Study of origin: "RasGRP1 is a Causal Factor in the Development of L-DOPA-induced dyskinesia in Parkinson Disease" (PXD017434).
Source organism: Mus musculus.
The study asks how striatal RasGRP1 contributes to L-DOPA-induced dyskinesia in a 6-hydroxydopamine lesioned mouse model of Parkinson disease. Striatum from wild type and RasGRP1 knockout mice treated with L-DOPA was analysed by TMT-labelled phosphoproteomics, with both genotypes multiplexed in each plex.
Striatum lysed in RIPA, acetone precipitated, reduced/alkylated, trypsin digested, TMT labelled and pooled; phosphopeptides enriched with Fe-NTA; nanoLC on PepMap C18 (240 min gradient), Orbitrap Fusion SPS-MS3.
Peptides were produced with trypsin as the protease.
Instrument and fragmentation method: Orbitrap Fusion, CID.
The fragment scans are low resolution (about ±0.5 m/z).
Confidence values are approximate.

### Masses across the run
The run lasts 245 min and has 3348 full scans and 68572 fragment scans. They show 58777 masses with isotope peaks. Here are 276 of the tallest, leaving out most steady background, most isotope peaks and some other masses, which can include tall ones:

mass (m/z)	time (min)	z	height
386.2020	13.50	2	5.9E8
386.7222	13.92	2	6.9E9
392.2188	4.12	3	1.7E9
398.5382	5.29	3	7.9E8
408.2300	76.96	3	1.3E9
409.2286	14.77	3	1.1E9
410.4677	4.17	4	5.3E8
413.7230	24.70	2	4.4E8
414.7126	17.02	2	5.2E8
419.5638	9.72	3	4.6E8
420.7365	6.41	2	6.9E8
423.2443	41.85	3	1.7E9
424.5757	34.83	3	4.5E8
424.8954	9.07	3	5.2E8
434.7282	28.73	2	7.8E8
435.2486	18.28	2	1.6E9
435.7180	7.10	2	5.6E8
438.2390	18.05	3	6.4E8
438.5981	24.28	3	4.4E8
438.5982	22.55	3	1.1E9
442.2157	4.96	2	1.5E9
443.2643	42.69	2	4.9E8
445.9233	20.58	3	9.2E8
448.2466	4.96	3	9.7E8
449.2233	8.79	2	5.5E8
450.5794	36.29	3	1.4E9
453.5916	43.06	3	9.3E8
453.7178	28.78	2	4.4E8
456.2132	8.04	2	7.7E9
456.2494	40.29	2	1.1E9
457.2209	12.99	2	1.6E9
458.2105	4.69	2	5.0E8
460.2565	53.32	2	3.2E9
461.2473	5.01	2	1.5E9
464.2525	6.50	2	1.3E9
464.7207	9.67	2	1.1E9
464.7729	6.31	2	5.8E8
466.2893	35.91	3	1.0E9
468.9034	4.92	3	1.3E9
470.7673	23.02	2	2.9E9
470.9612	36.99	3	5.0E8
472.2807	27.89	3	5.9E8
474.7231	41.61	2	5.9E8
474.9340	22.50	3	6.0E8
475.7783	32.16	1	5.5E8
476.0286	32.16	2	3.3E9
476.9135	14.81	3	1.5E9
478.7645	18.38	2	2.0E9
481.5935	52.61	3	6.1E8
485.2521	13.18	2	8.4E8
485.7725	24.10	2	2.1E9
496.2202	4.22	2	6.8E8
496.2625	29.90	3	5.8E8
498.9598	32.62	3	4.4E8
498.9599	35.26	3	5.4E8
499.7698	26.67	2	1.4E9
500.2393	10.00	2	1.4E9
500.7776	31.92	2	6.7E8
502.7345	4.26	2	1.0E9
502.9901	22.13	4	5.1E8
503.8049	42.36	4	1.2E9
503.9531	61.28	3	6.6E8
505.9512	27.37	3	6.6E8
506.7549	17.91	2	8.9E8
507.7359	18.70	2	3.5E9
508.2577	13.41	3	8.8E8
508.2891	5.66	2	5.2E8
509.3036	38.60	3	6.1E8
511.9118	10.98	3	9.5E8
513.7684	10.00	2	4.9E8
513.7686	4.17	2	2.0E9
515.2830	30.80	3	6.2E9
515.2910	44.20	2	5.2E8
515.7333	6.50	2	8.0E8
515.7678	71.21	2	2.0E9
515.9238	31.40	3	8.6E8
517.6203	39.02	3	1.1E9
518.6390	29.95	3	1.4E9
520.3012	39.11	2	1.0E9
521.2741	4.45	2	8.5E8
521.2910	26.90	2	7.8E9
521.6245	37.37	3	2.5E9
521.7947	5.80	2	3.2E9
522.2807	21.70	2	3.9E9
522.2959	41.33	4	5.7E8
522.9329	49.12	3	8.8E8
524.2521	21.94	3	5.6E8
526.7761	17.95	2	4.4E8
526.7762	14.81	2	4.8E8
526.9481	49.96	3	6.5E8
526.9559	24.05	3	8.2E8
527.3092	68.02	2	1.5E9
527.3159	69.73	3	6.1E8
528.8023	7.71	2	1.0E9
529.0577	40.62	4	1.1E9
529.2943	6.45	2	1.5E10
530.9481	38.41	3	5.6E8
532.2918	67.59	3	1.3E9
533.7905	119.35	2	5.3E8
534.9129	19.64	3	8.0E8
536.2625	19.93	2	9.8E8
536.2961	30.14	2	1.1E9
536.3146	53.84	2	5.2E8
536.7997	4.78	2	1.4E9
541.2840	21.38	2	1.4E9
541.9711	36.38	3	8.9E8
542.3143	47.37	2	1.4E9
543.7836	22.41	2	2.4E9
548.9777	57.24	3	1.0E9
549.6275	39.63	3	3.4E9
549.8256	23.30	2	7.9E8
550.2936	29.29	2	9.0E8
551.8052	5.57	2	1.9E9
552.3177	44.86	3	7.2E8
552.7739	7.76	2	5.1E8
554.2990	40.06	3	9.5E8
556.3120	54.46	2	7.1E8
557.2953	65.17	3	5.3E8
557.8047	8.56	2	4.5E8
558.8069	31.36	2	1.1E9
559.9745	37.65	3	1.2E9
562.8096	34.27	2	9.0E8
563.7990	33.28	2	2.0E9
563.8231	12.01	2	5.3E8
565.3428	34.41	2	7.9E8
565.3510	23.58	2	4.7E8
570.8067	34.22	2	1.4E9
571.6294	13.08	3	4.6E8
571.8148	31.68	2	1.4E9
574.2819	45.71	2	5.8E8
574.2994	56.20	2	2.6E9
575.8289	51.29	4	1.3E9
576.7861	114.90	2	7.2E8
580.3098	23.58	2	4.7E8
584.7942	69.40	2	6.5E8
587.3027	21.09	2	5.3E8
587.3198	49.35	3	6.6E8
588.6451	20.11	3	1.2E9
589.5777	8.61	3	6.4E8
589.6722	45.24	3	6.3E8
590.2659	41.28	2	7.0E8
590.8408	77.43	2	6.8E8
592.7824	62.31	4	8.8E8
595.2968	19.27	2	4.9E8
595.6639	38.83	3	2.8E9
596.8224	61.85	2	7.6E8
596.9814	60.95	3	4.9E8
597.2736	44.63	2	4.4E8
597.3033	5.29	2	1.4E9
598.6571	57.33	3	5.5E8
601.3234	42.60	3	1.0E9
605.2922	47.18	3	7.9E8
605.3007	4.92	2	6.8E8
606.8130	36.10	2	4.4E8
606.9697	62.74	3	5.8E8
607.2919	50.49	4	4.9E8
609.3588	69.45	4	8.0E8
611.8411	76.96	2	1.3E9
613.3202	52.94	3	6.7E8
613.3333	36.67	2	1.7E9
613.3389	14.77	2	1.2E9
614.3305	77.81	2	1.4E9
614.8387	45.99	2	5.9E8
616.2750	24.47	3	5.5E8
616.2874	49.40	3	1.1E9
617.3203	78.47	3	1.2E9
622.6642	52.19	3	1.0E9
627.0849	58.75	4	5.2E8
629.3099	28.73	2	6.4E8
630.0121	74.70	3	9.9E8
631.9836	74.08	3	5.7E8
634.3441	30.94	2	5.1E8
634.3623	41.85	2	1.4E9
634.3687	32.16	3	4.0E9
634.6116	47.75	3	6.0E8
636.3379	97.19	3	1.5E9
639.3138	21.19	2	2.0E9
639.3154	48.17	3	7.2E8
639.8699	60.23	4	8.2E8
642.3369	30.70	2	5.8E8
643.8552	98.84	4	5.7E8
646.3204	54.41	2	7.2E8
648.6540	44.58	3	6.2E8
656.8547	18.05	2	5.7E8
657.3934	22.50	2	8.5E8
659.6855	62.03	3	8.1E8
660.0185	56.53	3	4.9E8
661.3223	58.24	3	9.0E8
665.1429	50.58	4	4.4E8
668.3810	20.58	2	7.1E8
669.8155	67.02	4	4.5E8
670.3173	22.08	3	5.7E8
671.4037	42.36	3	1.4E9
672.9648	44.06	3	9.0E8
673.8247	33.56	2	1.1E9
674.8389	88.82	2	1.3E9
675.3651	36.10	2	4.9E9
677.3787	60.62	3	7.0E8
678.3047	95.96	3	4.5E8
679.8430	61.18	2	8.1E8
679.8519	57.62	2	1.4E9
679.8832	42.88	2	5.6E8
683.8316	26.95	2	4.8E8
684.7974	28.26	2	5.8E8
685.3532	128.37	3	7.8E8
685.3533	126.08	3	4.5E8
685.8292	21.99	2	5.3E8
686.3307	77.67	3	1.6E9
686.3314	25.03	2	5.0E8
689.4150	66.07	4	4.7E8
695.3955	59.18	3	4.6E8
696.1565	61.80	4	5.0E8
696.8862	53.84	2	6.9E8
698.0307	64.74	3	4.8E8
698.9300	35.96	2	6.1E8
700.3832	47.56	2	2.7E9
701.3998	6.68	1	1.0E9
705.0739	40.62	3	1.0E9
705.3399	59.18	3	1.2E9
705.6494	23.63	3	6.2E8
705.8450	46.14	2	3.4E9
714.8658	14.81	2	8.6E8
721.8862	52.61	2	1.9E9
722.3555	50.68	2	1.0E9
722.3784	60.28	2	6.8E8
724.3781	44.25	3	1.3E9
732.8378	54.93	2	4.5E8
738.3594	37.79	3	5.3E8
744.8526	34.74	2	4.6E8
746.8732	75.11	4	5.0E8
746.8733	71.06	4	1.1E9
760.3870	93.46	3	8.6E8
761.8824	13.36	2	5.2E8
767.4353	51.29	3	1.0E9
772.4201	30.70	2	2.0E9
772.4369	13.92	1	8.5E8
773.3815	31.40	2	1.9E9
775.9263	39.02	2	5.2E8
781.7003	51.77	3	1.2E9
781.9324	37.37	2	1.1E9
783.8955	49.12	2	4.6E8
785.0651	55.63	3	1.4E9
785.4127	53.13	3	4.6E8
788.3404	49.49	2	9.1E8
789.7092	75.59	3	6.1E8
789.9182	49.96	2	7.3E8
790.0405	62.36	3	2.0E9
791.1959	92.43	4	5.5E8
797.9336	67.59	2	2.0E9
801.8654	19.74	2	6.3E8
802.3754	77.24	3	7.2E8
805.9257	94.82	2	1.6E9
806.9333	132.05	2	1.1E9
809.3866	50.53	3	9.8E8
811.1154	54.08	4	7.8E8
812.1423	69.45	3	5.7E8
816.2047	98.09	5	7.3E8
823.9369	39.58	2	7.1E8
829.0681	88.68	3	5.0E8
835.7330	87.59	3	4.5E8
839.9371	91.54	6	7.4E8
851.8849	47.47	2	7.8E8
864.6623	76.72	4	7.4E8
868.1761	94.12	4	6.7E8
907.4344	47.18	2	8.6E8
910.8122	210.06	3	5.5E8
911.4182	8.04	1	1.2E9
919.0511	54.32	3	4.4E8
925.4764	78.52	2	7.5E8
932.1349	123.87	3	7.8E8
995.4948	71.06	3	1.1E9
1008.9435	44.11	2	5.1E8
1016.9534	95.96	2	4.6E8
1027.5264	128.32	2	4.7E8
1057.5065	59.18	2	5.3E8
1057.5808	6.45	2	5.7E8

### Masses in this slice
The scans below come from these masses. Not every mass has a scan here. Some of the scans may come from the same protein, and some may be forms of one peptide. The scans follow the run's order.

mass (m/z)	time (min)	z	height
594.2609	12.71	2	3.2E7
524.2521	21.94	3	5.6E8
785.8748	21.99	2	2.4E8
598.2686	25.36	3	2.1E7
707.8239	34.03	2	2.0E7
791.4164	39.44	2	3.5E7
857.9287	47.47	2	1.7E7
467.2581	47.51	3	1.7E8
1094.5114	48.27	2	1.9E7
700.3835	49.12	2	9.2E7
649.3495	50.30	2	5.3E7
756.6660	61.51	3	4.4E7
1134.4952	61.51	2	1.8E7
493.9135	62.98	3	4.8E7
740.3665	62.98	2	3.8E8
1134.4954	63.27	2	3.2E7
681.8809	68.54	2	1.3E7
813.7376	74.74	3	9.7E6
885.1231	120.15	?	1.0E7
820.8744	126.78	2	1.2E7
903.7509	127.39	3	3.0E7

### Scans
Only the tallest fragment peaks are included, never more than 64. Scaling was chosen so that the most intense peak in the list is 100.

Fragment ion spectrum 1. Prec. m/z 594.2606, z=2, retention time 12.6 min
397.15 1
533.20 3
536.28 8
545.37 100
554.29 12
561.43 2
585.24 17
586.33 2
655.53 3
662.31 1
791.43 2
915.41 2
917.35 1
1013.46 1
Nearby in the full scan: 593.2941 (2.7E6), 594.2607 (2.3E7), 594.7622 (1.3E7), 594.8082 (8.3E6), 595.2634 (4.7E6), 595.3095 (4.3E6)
Fragment assignments:
533.20 → y4+
397.15 → b1+
655.53 → b3+
1013.46 → b6+
915.41 → b6-H3PO4+
545.37 → prec-H3PO4++
585.24 → prec-H2O++
Leading candidate: (+229.16)-S(+79.97)EETQER
ID confidence: confident

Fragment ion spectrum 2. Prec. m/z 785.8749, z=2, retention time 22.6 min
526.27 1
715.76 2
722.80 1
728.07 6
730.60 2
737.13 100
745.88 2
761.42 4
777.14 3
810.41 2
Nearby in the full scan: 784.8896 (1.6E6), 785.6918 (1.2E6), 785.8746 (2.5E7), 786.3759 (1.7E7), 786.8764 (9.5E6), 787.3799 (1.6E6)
Fragment assignments:
761.42 → y7+
526.27 → b3-H3PO4+
737.13 → prec-H3PO4++
777.14 → prec-H2O++
Leading candidate: (+229.16)-RAS(+79.97)GEPSVESSR
ID confidence: possible

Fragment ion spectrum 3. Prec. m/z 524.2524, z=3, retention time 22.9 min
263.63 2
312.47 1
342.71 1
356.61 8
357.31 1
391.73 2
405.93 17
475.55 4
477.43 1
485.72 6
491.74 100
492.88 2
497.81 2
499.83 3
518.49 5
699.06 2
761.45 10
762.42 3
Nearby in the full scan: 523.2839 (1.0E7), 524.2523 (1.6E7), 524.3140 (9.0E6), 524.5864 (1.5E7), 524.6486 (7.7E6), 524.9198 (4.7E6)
Fragment assignments:
761.45 → y7+
405.93 → b5++
497.81 → b7++
356.61 → b5-H3PO4++
491.74 → prec-H3PO4+++
518.49 → prec-H2O+++
762.42 → y7+ isotope
Leading candidate: (+229.16)-RAS(+79.97)GEPSVESSR
ID confidence: probable

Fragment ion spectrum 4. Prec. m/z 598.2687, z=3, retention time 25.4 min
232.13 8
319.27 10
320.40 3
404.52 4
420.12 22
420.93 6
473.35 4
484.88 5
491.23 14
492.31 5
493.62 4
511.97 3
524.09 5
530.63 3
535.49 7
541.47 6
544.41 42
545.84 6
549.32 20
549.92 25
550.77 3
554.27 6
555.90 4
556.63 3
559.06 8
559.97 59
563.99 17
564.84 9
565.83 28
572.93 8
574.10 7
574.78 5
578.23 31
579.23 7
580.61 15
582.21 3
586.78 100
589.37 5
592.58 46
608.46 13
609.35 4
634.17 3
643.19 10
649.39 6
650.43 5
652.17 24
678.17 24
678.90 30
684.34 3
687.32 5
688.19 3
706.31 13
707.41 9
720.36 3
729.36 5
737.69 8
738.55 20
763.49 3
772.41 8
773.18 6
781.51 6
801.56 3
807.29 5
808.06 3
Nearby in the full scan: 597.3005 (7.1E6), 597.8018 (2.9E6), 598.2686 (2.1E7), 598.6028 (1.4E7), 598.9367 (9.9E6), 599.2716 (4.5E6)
Fragment assignments:
232.13 → y2+
319.27 → y3+
420.12 → y4+
491.23 → y5+
578.23 → y6+
649.39 → y7+
706.31 → y8+
807.29 → y9+
684.34 → b4+
544.41 → b8++
572.93 → b9++
608.46 → b10++
687.32 → b12++
737.69 → b13++
772.41 → b14-H2O++
565.83 → prec-H3PO4+++
592.58 → prec-H2O+++
420.93 → y4+ isotope
492.31 → y5+ isotope
579.23 → y6+ isotope
Leading candidate: (+229.16)-TGS(+79.97)ESSQTGASATSGR
ID confidence: unlikely
Competing matches: (+229.16)-TGSES(+79.97)SQTGASATSGR (unlikely); (+229.16)-TGSESS(+79.97)QTGASATSGR (unlikely); (+229.16)-T(+79.97)GSESSQTGASATSGR (unlikely)
The doubt is over which residue is modified.

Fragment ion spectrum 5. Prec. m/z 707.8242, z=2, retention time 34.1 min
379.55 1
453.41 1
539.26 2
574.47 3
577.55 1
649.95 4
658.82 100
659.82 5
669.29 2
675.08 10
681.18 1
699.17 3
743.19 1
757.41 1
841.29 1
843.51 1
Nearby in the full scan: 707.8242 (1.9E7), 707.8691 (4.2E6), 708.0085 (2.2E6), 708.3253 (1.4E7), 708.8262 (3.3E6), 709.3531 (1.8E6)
Fragment assignments:
574.47 → b4+
658.82 → prec-H3PO4++
699.17 → prec-H2O++
Leading candidate: (+229.16)-ASGEPS(+79.97)VESSR
ID confidence: unlikely
Competing matches: (+229.16)-ASGEPSVES(+79.97)SR (unlikely); (+229.16)-ASGEPSVESS(+79.97)R (unlikely)
The doubt is over which residue is modified.

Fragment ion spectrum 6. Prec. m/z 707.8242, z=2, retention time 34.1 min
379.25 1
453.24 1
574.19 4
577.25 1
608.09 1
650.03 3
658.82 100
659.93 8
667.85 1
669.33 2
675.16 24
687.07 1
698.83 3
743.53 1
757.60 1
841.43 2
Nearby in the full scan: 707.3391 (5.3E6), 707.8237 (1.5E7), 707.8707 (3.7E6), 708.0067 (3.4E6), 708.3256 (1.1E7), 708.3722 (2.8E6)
Fragment assignments:
574.19 → b4+
658.82 → prec-H3PO4++
698.83 → prec-H2O++
Leading candidate: (+229.16)-ASGEPS(+79.97)VESSR
ID confidence: possible
Competing matches: (+229.16)-ASGEPSVES(+79.97)SR (unlikely); (+229.16)-ASGEPSVESS(+79.97)R (unlikely)
The doubt is over which residue is modified.

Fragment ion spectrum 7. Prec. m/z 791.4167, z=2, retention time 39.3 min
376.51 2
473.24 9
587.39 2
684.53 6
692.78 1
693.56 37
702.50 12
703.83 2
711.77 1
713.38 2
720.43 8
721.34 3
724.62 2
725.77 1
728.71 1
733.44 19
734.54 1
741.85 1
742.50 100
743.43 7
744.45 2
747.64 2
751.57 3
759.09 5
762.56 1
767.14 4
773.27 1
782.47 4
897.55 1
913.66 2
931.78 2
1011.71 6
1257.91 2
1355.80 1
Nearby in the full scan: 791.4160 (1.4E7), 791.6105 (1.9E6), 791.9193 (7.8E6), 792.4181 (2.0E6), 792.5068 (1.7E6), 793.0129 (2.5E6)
Fragment assignments: none made
Leading candidate: no confident match

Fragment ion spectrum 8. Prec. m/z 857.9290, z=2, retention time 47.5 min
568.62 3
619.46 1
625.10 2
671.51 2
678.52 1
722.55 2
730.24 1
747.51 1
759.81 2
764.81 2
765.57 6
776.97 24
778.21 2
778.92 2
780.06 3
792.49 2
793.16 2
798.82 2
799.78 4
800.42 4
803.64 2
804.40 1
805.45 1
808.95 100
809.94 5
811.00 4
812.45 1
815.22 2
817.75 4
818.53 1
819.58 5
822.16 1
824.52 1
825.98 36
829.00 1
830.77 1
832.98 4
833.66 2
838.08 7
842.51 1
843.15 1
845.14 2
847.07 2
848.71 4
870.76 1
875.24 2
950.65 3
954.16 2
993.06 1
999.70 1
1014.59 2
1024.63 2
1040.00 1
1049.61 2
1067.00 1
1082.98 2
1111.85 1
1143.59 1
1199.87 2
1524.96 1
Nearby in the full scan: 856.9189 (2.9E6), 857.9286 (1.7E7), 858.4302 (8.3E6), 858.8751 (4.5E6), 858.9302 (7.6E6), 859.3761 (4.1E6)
Fragment assignments:
765.57 → y7+
1049.61 → y11+
950.65 → b7+
568.62 → b3-H3PO4+
833.66 → b6-H2O+
808.95 → prec-H3PO4++
Leading candidate: (+229.16)-RLS(+79.97)GGAVPSASM(+15.99)TR
ID confidence: likely
Competing matches: (+229.16)-RLSGGAVPSAS(+79.97)M(+15.99)TR (unlikely); (+229.16)-RLSGGAVPS(+79.97)ASM(+15.99)TR (unlikely)
The doubt is over which residue is modified.

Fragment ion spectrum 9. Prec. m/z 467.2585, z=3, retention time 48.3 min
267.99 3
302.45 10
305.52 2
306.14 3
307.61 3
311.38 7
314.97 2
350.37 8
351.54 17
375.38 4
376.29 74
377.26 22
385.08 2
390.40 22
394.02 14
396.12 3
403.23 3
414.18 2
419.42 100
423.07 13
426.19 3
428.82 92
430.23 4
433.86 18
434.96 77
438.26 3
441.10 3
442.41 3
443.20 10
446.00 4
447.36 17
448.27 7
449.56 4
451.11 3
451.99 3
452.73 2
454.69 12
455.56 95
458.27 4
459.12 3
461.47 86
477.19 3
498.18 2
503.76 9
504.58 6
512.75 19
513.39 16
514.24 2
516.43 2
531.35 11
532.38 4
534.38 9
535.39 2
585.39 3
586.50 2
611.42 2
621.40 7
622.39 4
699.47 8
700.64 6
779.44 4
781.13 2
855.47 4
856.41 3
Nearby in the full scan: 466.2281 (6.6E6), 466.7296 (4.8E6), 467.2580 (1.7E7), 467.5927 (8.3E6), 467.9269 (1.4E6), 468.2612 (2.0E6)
Fragment assignments:
376.29 → y1+
447.36 → y2+
534.38 → y3+
621.40 → y4+
311.38 → y4++
611.42 → b3+
779.44 → b5+
390.40 → b5++
433.86 → b6++
512.75 → b8++
302.45 → y4-H2O++
855.47 → b7-H3PO4+
503.76 → b8-H2O++
434.96 → prec-H3PO4+++
461.47 → prec-H2O+++
377.26 → y1+ isotope
Leading candidate: (+229.16)-TVT(+79.97)PASSAK(+229.16)
ID confidence: possible
Competing matches: (+229.16)-TVTPAS(+79.97)SAK(+229.16) (unlikely)
The doubt is over which residue is modified.

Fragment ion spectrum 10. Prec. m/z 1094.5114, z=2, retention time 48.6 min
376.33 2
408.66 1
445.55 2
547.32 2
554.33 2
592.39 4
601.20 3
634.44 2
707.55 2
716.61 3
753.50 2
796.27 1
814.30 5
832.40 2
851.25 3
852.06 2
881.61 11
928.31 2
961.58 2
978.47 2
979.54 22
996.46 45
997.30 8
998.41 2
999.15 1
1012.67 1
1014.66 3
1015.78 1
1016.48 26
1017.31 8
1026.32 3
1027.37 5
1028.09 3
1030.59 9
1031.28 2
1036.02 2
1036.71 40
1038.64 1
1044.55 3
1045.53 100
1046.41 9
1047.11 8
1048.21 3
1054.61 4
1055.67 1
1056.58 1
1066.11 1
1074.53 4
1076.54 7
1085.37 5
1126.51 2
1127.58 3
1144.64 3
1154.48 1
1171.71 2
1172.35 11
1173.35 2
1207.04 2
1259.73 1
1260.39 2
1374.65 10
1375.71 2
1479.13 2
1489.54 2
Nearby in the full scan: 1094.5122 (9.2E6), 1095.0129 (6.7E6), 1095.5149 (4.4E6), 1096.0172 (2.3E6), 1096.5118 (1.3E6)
Fragment assignments:
547.32 → y4+
634.44 → y5+
832.40 → y7+
1016.48 → y9+
1144.64 → y10+
1374.65 → y12+
814.30 → b5+
1172.35 → b8+
1127.58 → y10-NH3+
601.20 → b4-H3PO4+
796.27 → b5-H2O+
1026.32 → b7-H2O+
1027.37 → b7-NH3+
1074.53 → b8-H3PO4+
1045.53 → prec-H3PO4++
1085.37 → prec-H2O++
1017.31 → y9+ isotope
1173.35 → b8+ isotope
1375.71 → y12+ isotope
Leading candidate: (+229.16)-SQS(+79.97)SDTEQPSPTSGGGK(+229.16)
ID confidence: possible
Competing matches: (+229.16)-SQSS(+79.97)DTEQPSPTSGGGK(+229.16) (unlikely); (+229.16)-S(+79.97)QSSDTEQPSPTSGGGK(+229.16) (unlikely)
The doubt is over which residue is modified.

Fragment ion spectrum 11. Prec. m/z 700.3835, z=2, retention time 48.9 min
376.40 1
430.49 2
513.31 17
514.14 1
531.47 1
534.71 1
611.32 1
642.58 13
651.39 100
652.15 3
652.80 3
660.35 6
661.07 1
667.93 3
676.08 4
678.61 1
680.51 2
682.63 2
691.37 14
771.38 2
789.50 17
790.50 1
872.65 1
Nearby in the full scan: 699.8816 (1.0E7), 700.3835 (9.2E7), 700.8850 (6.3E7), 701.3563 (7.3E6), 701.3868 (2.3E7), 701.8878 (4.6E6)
Fragment assignments:
789.50 → y6+
771.38 → y6-H2O+
872.65 → y7-H3PO4+
513.31 → b3-H3PO4+
651.39 → prec-H3PO4++
691.37 → prec-H2O++
514.14 → b3-H3PO4+ isotope
790.50 → y6+ isotope
Leading candidate: (+229.16)-TVT(+79.97)PASSAK(+229.16)
ID confidence: probable

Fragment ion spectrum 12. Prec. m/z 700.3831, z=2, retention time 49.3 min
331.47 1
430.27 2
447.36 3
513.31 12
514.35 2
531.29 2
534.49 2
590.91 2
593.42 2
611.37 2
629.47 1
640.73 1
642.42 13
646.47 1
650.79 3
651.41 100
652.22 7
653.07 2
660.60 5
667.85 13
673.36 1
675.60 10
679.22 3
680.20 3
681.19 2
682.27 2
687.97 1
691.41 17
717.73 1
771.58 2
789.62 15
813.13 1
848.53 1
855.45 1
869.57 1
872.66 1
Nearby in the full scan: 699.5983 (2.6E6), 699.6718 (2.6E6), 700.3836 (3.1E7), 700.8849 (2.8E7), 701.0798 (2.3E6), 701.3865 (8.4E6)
Fragment assignments:
447.36 → y2+
534.49 → y3+
789.62 → y6+
675.60 → y5-NH3+
771.58 → y6-H2O+
872.66 → y7-H3PO4+
513.31 → b3-H3PO4+
593.42 → b3-H2O+
855.45 → b7-H3PO4+
651.41 → prec-H3PO4++
691.41 → prec-H2O++
514.35 → b3-H3PO4+ isotope
Leading candidate: (+229.16)-TVT(+79.97)PASSAK(+229.16)
ID confidence: probable
Competing matches: (+229.16)-TVTPAS(+79.97)SAK(+229.16) (unlikely)
The doubt is over which residue is modified.

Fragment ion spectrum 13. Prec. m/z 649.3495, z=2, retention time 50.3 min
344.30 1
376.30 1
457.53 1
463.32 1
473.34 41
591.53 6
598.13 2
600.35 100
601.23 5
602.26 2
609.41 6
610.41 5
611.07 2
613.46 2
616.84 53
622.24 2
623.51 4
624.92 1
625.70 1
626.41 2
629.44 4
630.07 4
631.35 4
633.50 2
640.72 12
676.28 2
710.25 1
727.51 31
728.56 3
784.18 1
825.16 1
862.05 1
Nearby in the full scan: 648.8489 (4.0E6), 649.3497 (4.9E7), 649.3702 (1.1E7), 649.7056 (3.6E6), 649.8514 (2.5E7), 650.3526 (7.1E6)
Fragment assignments:
473.34 → y2+
623.51 → y3-NH3+
727.51 → b6-H3PO4+
600.35 → prec-H3PO4++
728.56 → b6-H3PO4+ isotope
Leading candidate: (+229.16)-NLGSGS(+79.97)PK(+229.16)
ID confidence: confident

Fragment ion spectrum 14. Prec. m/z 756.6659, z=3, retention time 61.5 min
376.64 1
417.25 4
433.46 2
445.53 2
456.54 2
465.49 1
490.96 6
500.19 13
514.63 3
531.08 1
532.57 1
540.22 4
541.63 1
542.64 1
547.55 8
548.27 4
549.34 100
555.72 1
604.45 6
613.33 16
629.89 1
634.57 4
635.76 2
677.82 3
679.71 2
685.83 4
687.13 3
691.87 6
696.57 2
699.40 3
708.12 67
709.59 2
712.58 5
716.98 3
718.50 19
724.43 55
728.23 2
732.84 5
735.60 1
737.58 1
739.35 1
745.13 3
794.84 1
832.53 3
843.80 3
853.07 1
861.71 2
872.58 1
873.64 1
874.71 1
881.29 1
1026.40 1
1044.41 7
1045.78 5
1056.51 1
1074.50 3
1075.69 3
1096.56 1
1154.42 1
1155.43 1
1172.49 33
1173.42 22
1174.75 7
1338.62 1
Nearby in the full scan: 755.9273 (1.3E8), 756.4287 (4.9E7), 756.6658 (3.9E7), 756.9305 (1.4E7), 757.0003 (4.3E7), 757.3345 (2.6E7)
Fragment assignments:
547.55 → y4+
634.57 → y5+
832.53 → y7+
728.23 → y12++
699.40 → b4+
1044.41 → b7+
1172.49 → b8+
1074.50 → b8-H3PO4+
1338.62 → b10-H3PO4+
500.19 → y8++ or y9-H3PO4++
718.50 → b11-H3PO4++ or y6-NH3+
724.43 → prec-H3PO4+++
635.76 → y5+ isotope
1173.42 → b8+ isotope
Leading candidate: (+229.16)-SQSS(+79.97)DTEQPS(+79.97)PTSGGGK(+229.16)
ID confidence: possible
Competing matches: (+229.16)-SQS(+79.97)SDTEQPS(+79.97)PTSGGGK(+229.16) (unlikely); (+229.16)-S(+79.97)QSSDTEQPS(+79.97)PTSGGGK(+229.16) (unlikely); (+229.16)-SQSSDT(+79.97)EQPS(+79.97)PTSGGGK(+229.16) (unlikely)
The doubt is over which residue is modified.

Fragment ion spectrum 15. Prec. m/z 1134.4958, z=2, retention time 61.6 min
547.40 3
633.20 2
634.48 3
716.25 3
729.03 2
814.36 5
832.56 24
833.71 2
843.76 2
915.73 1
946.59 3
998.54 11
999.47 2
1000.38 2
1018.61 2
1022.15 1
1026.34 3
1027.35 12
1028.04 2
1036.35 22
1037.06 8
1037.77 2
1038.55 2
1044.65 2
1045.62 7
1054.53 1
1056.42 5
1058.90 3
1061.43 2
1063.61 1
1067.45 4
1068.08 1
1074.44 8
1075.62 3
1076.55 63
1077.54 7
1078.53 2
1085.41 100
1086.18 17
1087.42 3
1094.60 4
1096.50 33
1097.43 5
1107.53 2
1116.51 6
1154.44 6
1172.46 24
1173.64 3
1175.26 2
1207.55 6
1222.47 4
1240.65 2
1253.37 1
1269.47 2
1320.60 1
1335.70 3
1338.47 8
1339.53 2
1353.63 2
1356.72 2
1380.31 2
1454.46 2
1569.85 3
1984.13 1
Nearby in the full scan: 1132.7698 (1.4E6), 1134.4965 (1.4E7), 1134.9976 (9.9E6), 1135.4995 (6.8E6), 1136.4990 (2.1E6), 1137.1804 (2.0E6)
Fragment assignments:
547.40 → y4+
634.48 → y5+
832.56 → y7+
1096.50 → y9+
1569.85 → y13+
814.36 → b5+
1172.46 → b8+
998.54 → y9-H3PO4+
1207.55 → y10-NH3+
1335.70 → y11-H2O+
1356.72 → y12-H3PO4+
716.25 → b5-H3PO4+
946.59 → b7-H3PO4+
1026.34 → b7-H2O+
1027.35 → b7-NH3+
1074.44 → b8-H3PO4+
1154.44 → b8-H2O+
1338.47 → b10-H3PO4+
1085.41 → prec-H3PO4++
833.71 → y7+ isotope
1075.62 → b8-H3PO4+ isotope
1097.43 → y9+ isotope
1173.64 → b8+ isotope
1339.53 → b10-H3PO4+ isotope
Leading candidate: (+229.16)-S(+79.97)QSSDTEQPS(+79.97)PTSGGGK(+229.16)
ID confidence: possible
Competing matches: (+229.16)-SQS(+79.97)SDTEQPS(+79.97)PTSGGGK(+229.16) (unlikely); (+229.16)-SQSS(+79.97)DTEQPS(+79.97)PTSGGGK(+229.16) (unlikely)
The doubt is over which residue is modified.

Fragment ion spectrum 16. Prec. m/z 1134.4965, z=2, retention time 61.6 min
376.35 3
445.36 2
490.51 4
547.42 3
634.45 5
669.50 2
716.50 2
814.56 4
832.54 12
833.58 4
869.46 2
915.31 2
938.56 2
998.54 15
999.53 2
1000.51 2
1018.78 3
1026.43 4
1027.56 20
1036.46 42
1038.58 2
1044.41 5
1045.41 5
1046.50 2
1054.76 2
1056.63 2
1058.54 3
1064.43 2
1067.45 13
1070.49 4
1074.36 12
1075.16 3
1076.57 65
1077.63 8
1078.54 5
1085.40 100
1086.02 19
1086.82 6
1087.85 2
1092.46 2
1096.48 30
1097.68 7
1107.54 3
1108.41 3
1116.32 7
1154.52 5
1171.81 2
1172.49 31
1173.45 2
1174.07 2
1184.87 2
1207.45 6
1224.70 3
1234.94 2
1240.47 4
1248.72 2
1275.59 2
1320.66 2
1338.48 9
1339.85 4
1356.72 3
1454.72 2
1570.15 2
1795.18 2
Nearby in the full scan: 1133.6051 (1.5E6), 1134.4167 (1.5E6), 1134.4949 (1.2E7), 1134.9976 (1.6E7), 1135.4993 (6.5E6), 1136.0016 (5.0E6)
Fragment assignments:
376.35 → y1+
490.51 → y3+
547.42 → y4+
634.45 → y5+
832.54 → y7+
1096.48 → y9+
1224.70 → y10+
1454.72 → y12+
445.36 → b2+
915.31 → b6+
1044.41 → b7+
1172.49 → b8+
998.54 → y9-H3PO4+
1356.72 → y12-H3PO4+
716.50 → b5-H3PO4+
1026.43 → b7-H2O+
1027.56 → b7-NH3+
1074.36 → b8-H3PO4+
1154.52 → b8-H2O+
1338.48 → b10-H3PO4+
1085.40 → prec-H3PO4++
833.58 → y7+ isotope
1075.16 → b8-H3PO4+ isotope
1097.68 → y9+ isotope
1173.45 → b8+ isotope
Leading candidate: (+229.16)-SQS(+79.97)SDTEQPS(+79.97)PTSGGGK(+229.16)
ID confidence: possible
Competing matches: (+229.16)-SQSS(+79.97)DTEQPS(+79.97)PTSGGGK(+229.16) (possible); (+229.16)-S(+79.97)QSSDTEQPS(+79.97)PTSGGGK(+229.16) (unlikely)
The doubt is over which residue is modified.

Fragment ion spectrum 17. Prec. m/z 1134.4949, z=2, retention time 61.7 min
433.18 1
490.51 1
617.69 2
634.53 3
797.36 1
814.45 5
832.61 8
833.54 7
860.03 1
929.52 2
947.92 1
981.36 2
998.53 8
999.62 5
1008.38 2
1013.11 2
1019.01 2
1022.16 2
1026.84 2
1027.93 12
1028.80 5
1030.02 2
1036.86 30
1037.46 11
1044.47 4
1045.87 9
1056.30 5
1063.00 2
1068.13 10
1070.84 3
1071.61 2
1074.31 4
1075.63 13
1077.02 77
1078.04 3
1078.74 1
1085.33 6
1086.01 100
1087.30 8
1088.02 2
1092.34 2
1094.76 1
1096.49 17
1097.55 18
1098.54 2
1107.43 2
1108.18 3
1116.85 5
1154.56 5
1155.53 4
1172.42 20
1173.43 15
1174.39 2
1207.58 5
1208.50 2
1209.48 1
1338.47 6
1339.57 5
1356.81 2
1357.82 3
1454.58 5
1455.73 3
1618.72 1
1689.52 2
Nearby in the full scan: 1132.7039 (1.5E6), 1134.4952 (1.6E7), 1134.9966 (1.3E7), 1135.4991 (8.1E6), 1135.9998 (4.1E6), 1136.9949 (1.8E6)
Fragment assignments:
634.53 → y5+
832.61 → y7+
1096.49 → y9+
814.45 → b5+
1044.47 → b7+
1172.42 → b8+
998.53 → y9-H3PO4+
1207.58 → y10-NH3+
1356.81 → y12-H3PO4+
797.36 → b5-NH3+
1154.56 → b8-H2O+
1173.43 → b8+ isotope
1208.50 → y10-NH3+ isotope
Leading candidate: (+229.16)-S(+79.97)QSSDTEQPS(+79.97)PTSGGGK(+229.16)
ID confidence: possible
Competing matches: (+229.16)-SQS(+79.97)SDTEQPS(+79.97)PTSGGGK(+229.16) (unlikely); (+229.16)-SQSS(+79.97)DTEQPS(+79.97)PTSGGGK(+229.16) (unlikely)
The doubt is over which residue is modified.

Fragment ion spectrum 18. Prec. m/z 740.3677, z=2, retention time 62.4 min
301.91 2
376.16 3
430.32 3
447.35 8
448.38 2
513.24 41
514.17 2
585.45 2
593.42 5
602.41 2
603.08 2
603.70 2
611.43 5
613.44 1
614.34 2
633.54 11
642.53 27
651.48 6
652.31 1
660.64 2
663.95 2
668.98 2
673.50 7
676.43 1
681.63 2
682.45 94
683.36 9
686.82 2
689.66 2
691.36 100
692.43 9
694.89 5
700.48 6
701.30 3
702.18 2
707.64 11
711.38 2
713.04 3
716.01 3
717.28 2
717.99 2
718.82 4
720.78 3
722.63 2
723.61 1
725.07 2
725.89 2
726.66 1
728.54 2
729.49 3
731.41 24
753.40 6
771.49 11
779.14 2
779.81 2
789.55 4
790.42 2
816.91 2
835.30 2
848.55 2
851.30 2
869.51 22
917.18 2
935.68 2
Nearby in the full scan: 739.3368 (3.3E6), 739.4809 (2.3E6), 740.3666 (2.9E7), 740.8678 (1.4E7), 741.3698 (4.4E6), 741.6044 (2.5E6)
Relative to scan 12, this peptide measures about 79.97 Da heavier. The peaks in common include that scan's y2+. Moved by the same mass: that scan's y3+ to 614.34, y6+ to 869.51.
Fragment assignments:
447.35 → y2+
614.34 → y3+
869.51 → y6+
611.43 → b3+
771.49 → y6-H3PO4+
513.24 → b3-H3PO4+
593.42 → b3-H2O+
691.36 → prec-H3PO4++
731.41 → prec-H2O++
448.38 → y2+ isotope
514.17 → b3-H3PO4+ isotope
Leading candidate: (+229.16)-TVT(+79.97)PASS(+79.97)AK(+229.16)
ID confidence: possible
Competing matches: (+229.16)-TVT(+79.97)PAS(+79.97)SAK(+229.16) (unlikely); (+229.16)-T(+79.97)VTPASS(+79.97)AK(+229.16) (unlikely)
The doubt is over which residue is modified.

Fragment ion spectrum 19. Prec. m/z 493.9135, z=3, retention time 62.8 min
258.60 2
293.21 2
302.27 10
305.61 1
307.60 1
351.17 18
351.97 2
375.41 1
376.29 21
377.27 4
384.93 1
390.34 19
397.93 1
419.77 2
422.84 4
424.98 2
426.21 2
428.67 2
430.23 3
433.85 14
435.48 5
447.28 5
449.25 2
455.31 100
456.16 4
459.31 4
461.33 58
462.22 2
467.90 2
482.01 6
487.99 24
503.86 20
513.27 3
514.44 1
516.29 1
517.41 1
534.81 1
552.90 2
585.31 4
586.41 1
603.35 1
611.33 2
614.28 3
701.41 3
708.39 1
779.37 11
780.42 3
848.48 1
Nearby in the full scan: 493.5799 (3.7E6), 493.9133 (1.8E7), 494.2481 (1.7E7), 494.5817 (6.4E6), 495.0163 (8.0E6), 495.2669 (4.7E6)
Fragment assignments:
376.29 → y1+
447.28 → y2+
614.28 → y3+
701.41 → y4+
351.17 → y4++
435.48 → y6++
779.37 → b5+
390.34 → b5++
433.85 → b6++
516.29 → y3-H3PO4+
258.60 → y3-H3PO4++
603.35 → y4-H3PO4+
302.27 → y4-H3PO4++
513.27 → b3-H3PO4+
503.86 → b8-H3PO4++
461.33 → prec-H3PO4+++
487.99 → prec-H2O+++
377.27 → y1+ isotope
514.44 → b3-H3PO4+ isotope
780.42 → b5+ isotope
Leading candidate: (+229.16)-TVT(+79.97)PASS(+79.97)AK(+229.16)
ID confidence: probable
Competing matches: (+229.16)-T(+79.97)VTPASS(+79.97)AK(+229.16) (unlikely)
The doubt is over which residue is modified.

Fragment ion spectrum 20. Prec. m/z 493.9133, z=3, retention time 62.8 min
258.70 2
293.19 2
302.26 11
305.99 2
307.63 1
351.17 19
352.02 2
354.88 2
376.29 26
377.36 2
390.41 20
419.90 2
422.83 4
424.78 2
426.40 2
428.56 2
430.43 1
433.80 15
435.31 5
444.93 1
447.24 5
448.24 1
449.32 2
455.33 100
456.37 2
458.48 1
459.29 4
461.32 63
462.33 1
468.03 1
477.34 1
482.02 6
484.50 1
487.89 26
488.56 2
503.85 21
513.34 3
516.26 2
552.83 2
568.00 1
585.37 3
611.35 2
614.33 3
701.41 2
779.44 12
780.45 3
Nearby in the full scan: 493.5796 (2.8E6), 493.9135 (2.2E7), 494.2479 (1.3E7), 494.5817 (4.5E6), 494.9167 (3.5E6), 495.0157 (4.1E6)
The same precursor as scan 19 and at about the same time. Shared peaks include scan 19's b5+, b5++, b6++, y1+, y2+, y3+, y4++ and y6++.
Fragment assignments:
376.29 → y1+
447.24 → y2+
614.33 → y3+
351.17 → y4++
435.31 → y6++
779.44 → b5+
390.41 → b5++
433.80 → b6++
552.83 → b8++
302.26 → y4-H3PO4++
426.40 → y6-H2O++
513.34 → b3-H3PO4+
424.78 → b6-H2O++
503.85 → b8-H3PO4++
461.32 → prec-H3PO4+++
487.89 → prec-H2O+++
377.36 → y1+ isotope
448.24 → y2+ isotope
780.45 → b5+ isotope
Leading candidate: (+229.16)-TVT(+79.97)PASS(+79.97)AK(+229.16)
ID confidence: likely
Competing matches: (+229.16)-T(+79.97)VTPASS(+79.97)AK(+229.16) (unlikely)
The doubt is over which residue is modified.

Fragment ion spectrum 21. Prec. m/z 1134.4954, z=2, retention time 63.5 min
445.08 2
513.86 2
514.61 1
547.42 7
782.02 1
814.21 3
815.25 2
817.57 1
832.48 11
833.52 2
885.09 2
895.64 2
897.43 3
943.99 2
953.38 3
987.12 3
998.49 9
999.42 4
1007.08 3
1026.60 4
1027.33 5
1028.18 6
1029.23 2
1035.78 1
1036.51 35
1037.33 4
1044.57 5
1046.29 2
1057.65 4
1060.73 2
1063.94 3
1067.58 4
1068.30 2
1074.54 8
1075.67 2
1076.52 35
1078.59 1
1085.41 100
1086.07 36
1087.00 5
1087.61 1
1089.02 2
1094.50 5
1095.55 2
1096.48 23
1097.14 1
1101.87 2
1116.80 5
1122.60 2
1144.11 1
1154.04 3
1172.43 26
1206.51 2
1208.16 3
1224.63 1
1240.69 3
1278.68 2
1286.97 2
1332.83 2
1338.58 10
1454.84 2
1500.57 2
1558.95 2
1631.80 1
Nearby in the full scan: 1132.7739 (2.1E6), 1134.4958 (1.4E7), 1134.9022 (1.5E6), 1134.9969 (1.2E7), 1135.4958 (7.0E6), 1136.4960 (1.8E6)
Fragment assignments:
547.42 → y4+
832.48 → y7+
1096.48 → y9+
814.21 → b5+
1044.57 → b7+
1172.43 → b8+
998.49 → y9-H3PO4+
897.43 → b6-H2O+
1027.33 → b7-NH3+
1074.54 → b8-H3PO4+
1338.58 → b10-H3PO4+
1085.41 → prec-H3PO4++
833.52 → y7+ isotope
1075.67 → b8-H3PO4+ isotope
Leading candidate: (+229.16)-SQS(+79.97)SDTEQPS(+79.97)PTSGGGK(+229.16)
ID confidence: possible
Competing matches: (+229.16)-S(+79.97)QSSDTEQPS(+79.97)PTSGGGK(+229.16) (unlikely); (+229.16)-SQSS(+79.97)DTEQPS(+79.97)PTSGGGK(+229.16) (unlikely)
The doubt is over which residue is modified.

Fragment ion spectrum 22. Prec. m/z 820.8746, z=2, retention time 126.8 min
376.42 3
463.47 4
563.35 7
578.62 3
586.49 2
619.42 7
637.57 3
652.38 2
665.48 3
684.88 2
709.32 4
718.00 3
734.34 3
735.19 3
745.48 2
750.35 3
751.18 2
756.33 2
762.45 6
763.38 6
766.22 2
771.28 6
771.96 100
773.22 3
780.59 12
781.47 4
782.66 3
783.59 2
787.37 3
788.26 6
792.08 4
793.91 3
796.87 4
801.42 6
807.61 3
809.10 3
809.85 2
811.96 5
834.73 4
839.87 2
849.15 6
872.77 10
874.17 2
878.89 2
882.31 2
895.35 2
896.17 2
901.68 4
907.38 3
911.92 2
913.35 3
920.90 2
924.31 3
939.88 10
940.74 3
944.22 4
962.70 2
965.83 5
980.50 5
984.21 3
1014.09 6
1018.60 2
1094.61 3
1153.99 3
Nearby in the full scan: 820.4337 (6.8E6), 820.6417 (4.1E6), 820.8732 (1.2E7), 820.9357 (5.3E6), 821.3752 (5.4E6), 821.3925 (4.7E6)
Fragment assignments:
619.42 → y3+
734.34 → y4+
980.50 → y6+
907.38 → b5+
563.35 → b3-H3PO4+
924.31 → b6-H3PO4+
771.96 → prec-H3PO4++
Leading candidate: (+229.16)-S(+79.97)YTMDDGWK(+229.16)
ID confidence: likely
Competing matches: (+229.16)-SYT(+79.97)MDDGWK(+229.16) (unlikely)
The doubt is over which residue is modified.

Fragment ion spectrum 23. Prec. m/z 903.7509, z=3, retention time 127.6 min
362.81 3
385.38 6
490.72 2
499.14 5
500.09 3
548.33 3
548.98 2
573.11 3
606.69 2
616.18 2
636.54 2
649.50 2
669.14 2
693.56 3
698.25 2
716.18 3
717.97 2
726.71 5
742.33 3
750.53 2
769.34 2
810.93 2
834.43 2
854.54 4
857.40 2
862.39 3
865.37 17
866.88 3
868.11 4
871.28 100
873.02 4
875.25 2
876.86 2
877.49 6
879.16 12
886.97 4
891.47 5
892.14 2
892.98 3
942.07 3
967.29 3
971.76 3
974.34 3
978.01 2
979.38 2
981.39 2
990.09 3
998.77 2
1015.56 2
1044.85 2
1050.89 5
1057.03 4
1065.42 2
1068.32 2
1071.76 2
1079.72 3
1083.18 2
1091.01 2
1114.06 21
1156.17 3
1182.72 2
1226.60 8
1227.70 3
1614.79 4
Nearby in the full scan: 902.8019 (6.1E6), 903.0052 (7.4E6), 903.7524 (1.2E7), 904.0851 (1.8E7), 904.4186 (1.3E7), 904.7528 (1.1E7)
Fragment assignments:
385.38 → y3+
548.33 → y10++
649.50 → y12++
742.33 → y14++
854.54 → b6+
1226.60 → b10+
750.53 → b13++
1614.79 → b14+
1079.72 → b20++
362.81 → y7-H3PO4++
693.56 → y14-H3PO4++
879.16 → y18-H3PO4++
1156.17 → y23-H3PO4++
1114.06 → b21-H3PO4++
871.28 → prec-H3PO4+++
1227.70 → b10+ isotope
Leading candidate: (+229.16)-ATFSSMSGLDSVSDSGEGRGS(+79.97)PLR
ID confidence: probable
Competing matches: (+229.16)-ATFSSMSGLDSVSDS(+79.97)GEGRGSPLR (unlikely)
The doubt is over which residue is modified.

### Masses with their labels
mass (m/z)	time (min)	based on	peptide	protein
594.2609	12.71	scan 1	(+229.16)-S(+79.97)EETQER	Eif4b
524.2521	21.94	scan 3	(+229.16)-RAS(+79.97)GEPSVESSR	Dpysl2
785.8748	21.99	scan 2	(+229.16)-RAS(+79.97)GEPSVESSR (uncertain)	Dpysl2, if the peptide is right
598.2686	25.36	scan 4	(+229.16)-TGS(+79.97)ESSQTGASATSGR (site uncertain)	Eif4b
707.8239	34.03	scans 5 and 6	(+229.16)-ASGEPS(+79.97)VESSR (only a guess)	Dpysl2, if the peptide is right
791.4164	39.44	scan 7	unlabelled	-
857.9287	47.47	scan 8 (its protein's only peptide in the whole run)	(+229.16)-RLS(+79.97)GGAVPSASM(+15.99)TR (site uncertain)	Ndrg4 (rests on one peptide)
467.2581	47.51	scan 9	(+229.16)-TVT(+79.97)PASSAK(+229.16) (site uncertain)	Dpysl2
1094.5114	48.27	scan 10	(+229.16)-SQS(+79.97)SDTEQPSPTSGGGK(+229.16) (site uncertain)	Eif4b
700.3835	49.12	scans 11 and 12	(+229.16)-TVT(+79.97)PASSAK(+229.16)	Dpysl2
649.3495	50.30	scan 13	(+229.16)-NLGSGS(+79.97)PK(+229.16)	Dpysl2
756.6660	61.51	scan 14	(+229.16)-SQSS(+79.97)DTEQPS(+79.97)PTSGGGK(+229.16) (site uncertain)	Eif4b
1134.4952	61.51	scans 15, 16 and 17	(+229.16)-SQS(+79.97)SDTEQPS(+79.97)PTSGGGK(+229.16) (site uncertain)	Eif4b
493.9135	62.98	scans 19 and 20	(+229.16)-TVT(+79.97)PASS(+79.97)AK(+229.16) (site uncertain)	Dpysl2
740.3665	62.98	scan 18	(+229.16)-TVT(+79.97)PASS(+79.97)AK(+229.16) (site uncertain)	Dpysl2
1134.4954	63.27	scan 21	(+229.16)-SQS(+79.97)SDTEQPS(+79.97)PTSGGGK(+229.16) (site uncertain)	Eif4b
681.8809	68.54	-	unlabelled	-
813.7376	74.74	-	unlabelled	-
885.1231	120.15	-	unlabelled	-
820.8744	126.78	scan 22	(+229.16)-S(+79.97)YTMDDGWK(+229.16) (site uncertain)	Lmo7
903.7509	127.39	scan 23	(+229.16)-ATFSSMSGLDSVSDSGEGRGS(+79.97)PLR (site uncertain)	Lmo7

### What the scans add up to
- Scans 1, 4, 10, 14, 15, 16, 17 and 21: 3 peptides of Eukaryotic translation initiation factor 4B (Eif4b, Q8BGD9). These scans cover residues 409-415, 420-435 and 495-511 of its 611 residues.
- Scans 3, 9, 11, 12, 13, 18, 19 and 20: 3 peptides of Dihydropyrimidinase-related protein 2 (Dpysl2, A0AAQ4VMY7). These scans cover residues 22-29, 84-95 and 613-621 of its 673 residues. Scans 2, 5 and 6 may belong here too.
- Scans 22 and 23: 2 peptides of LIM domain only 7 (Lmo7, A0AAQ4VMW3). These scans cover residues 925-933 and 1000-1023 of its 1713 residues.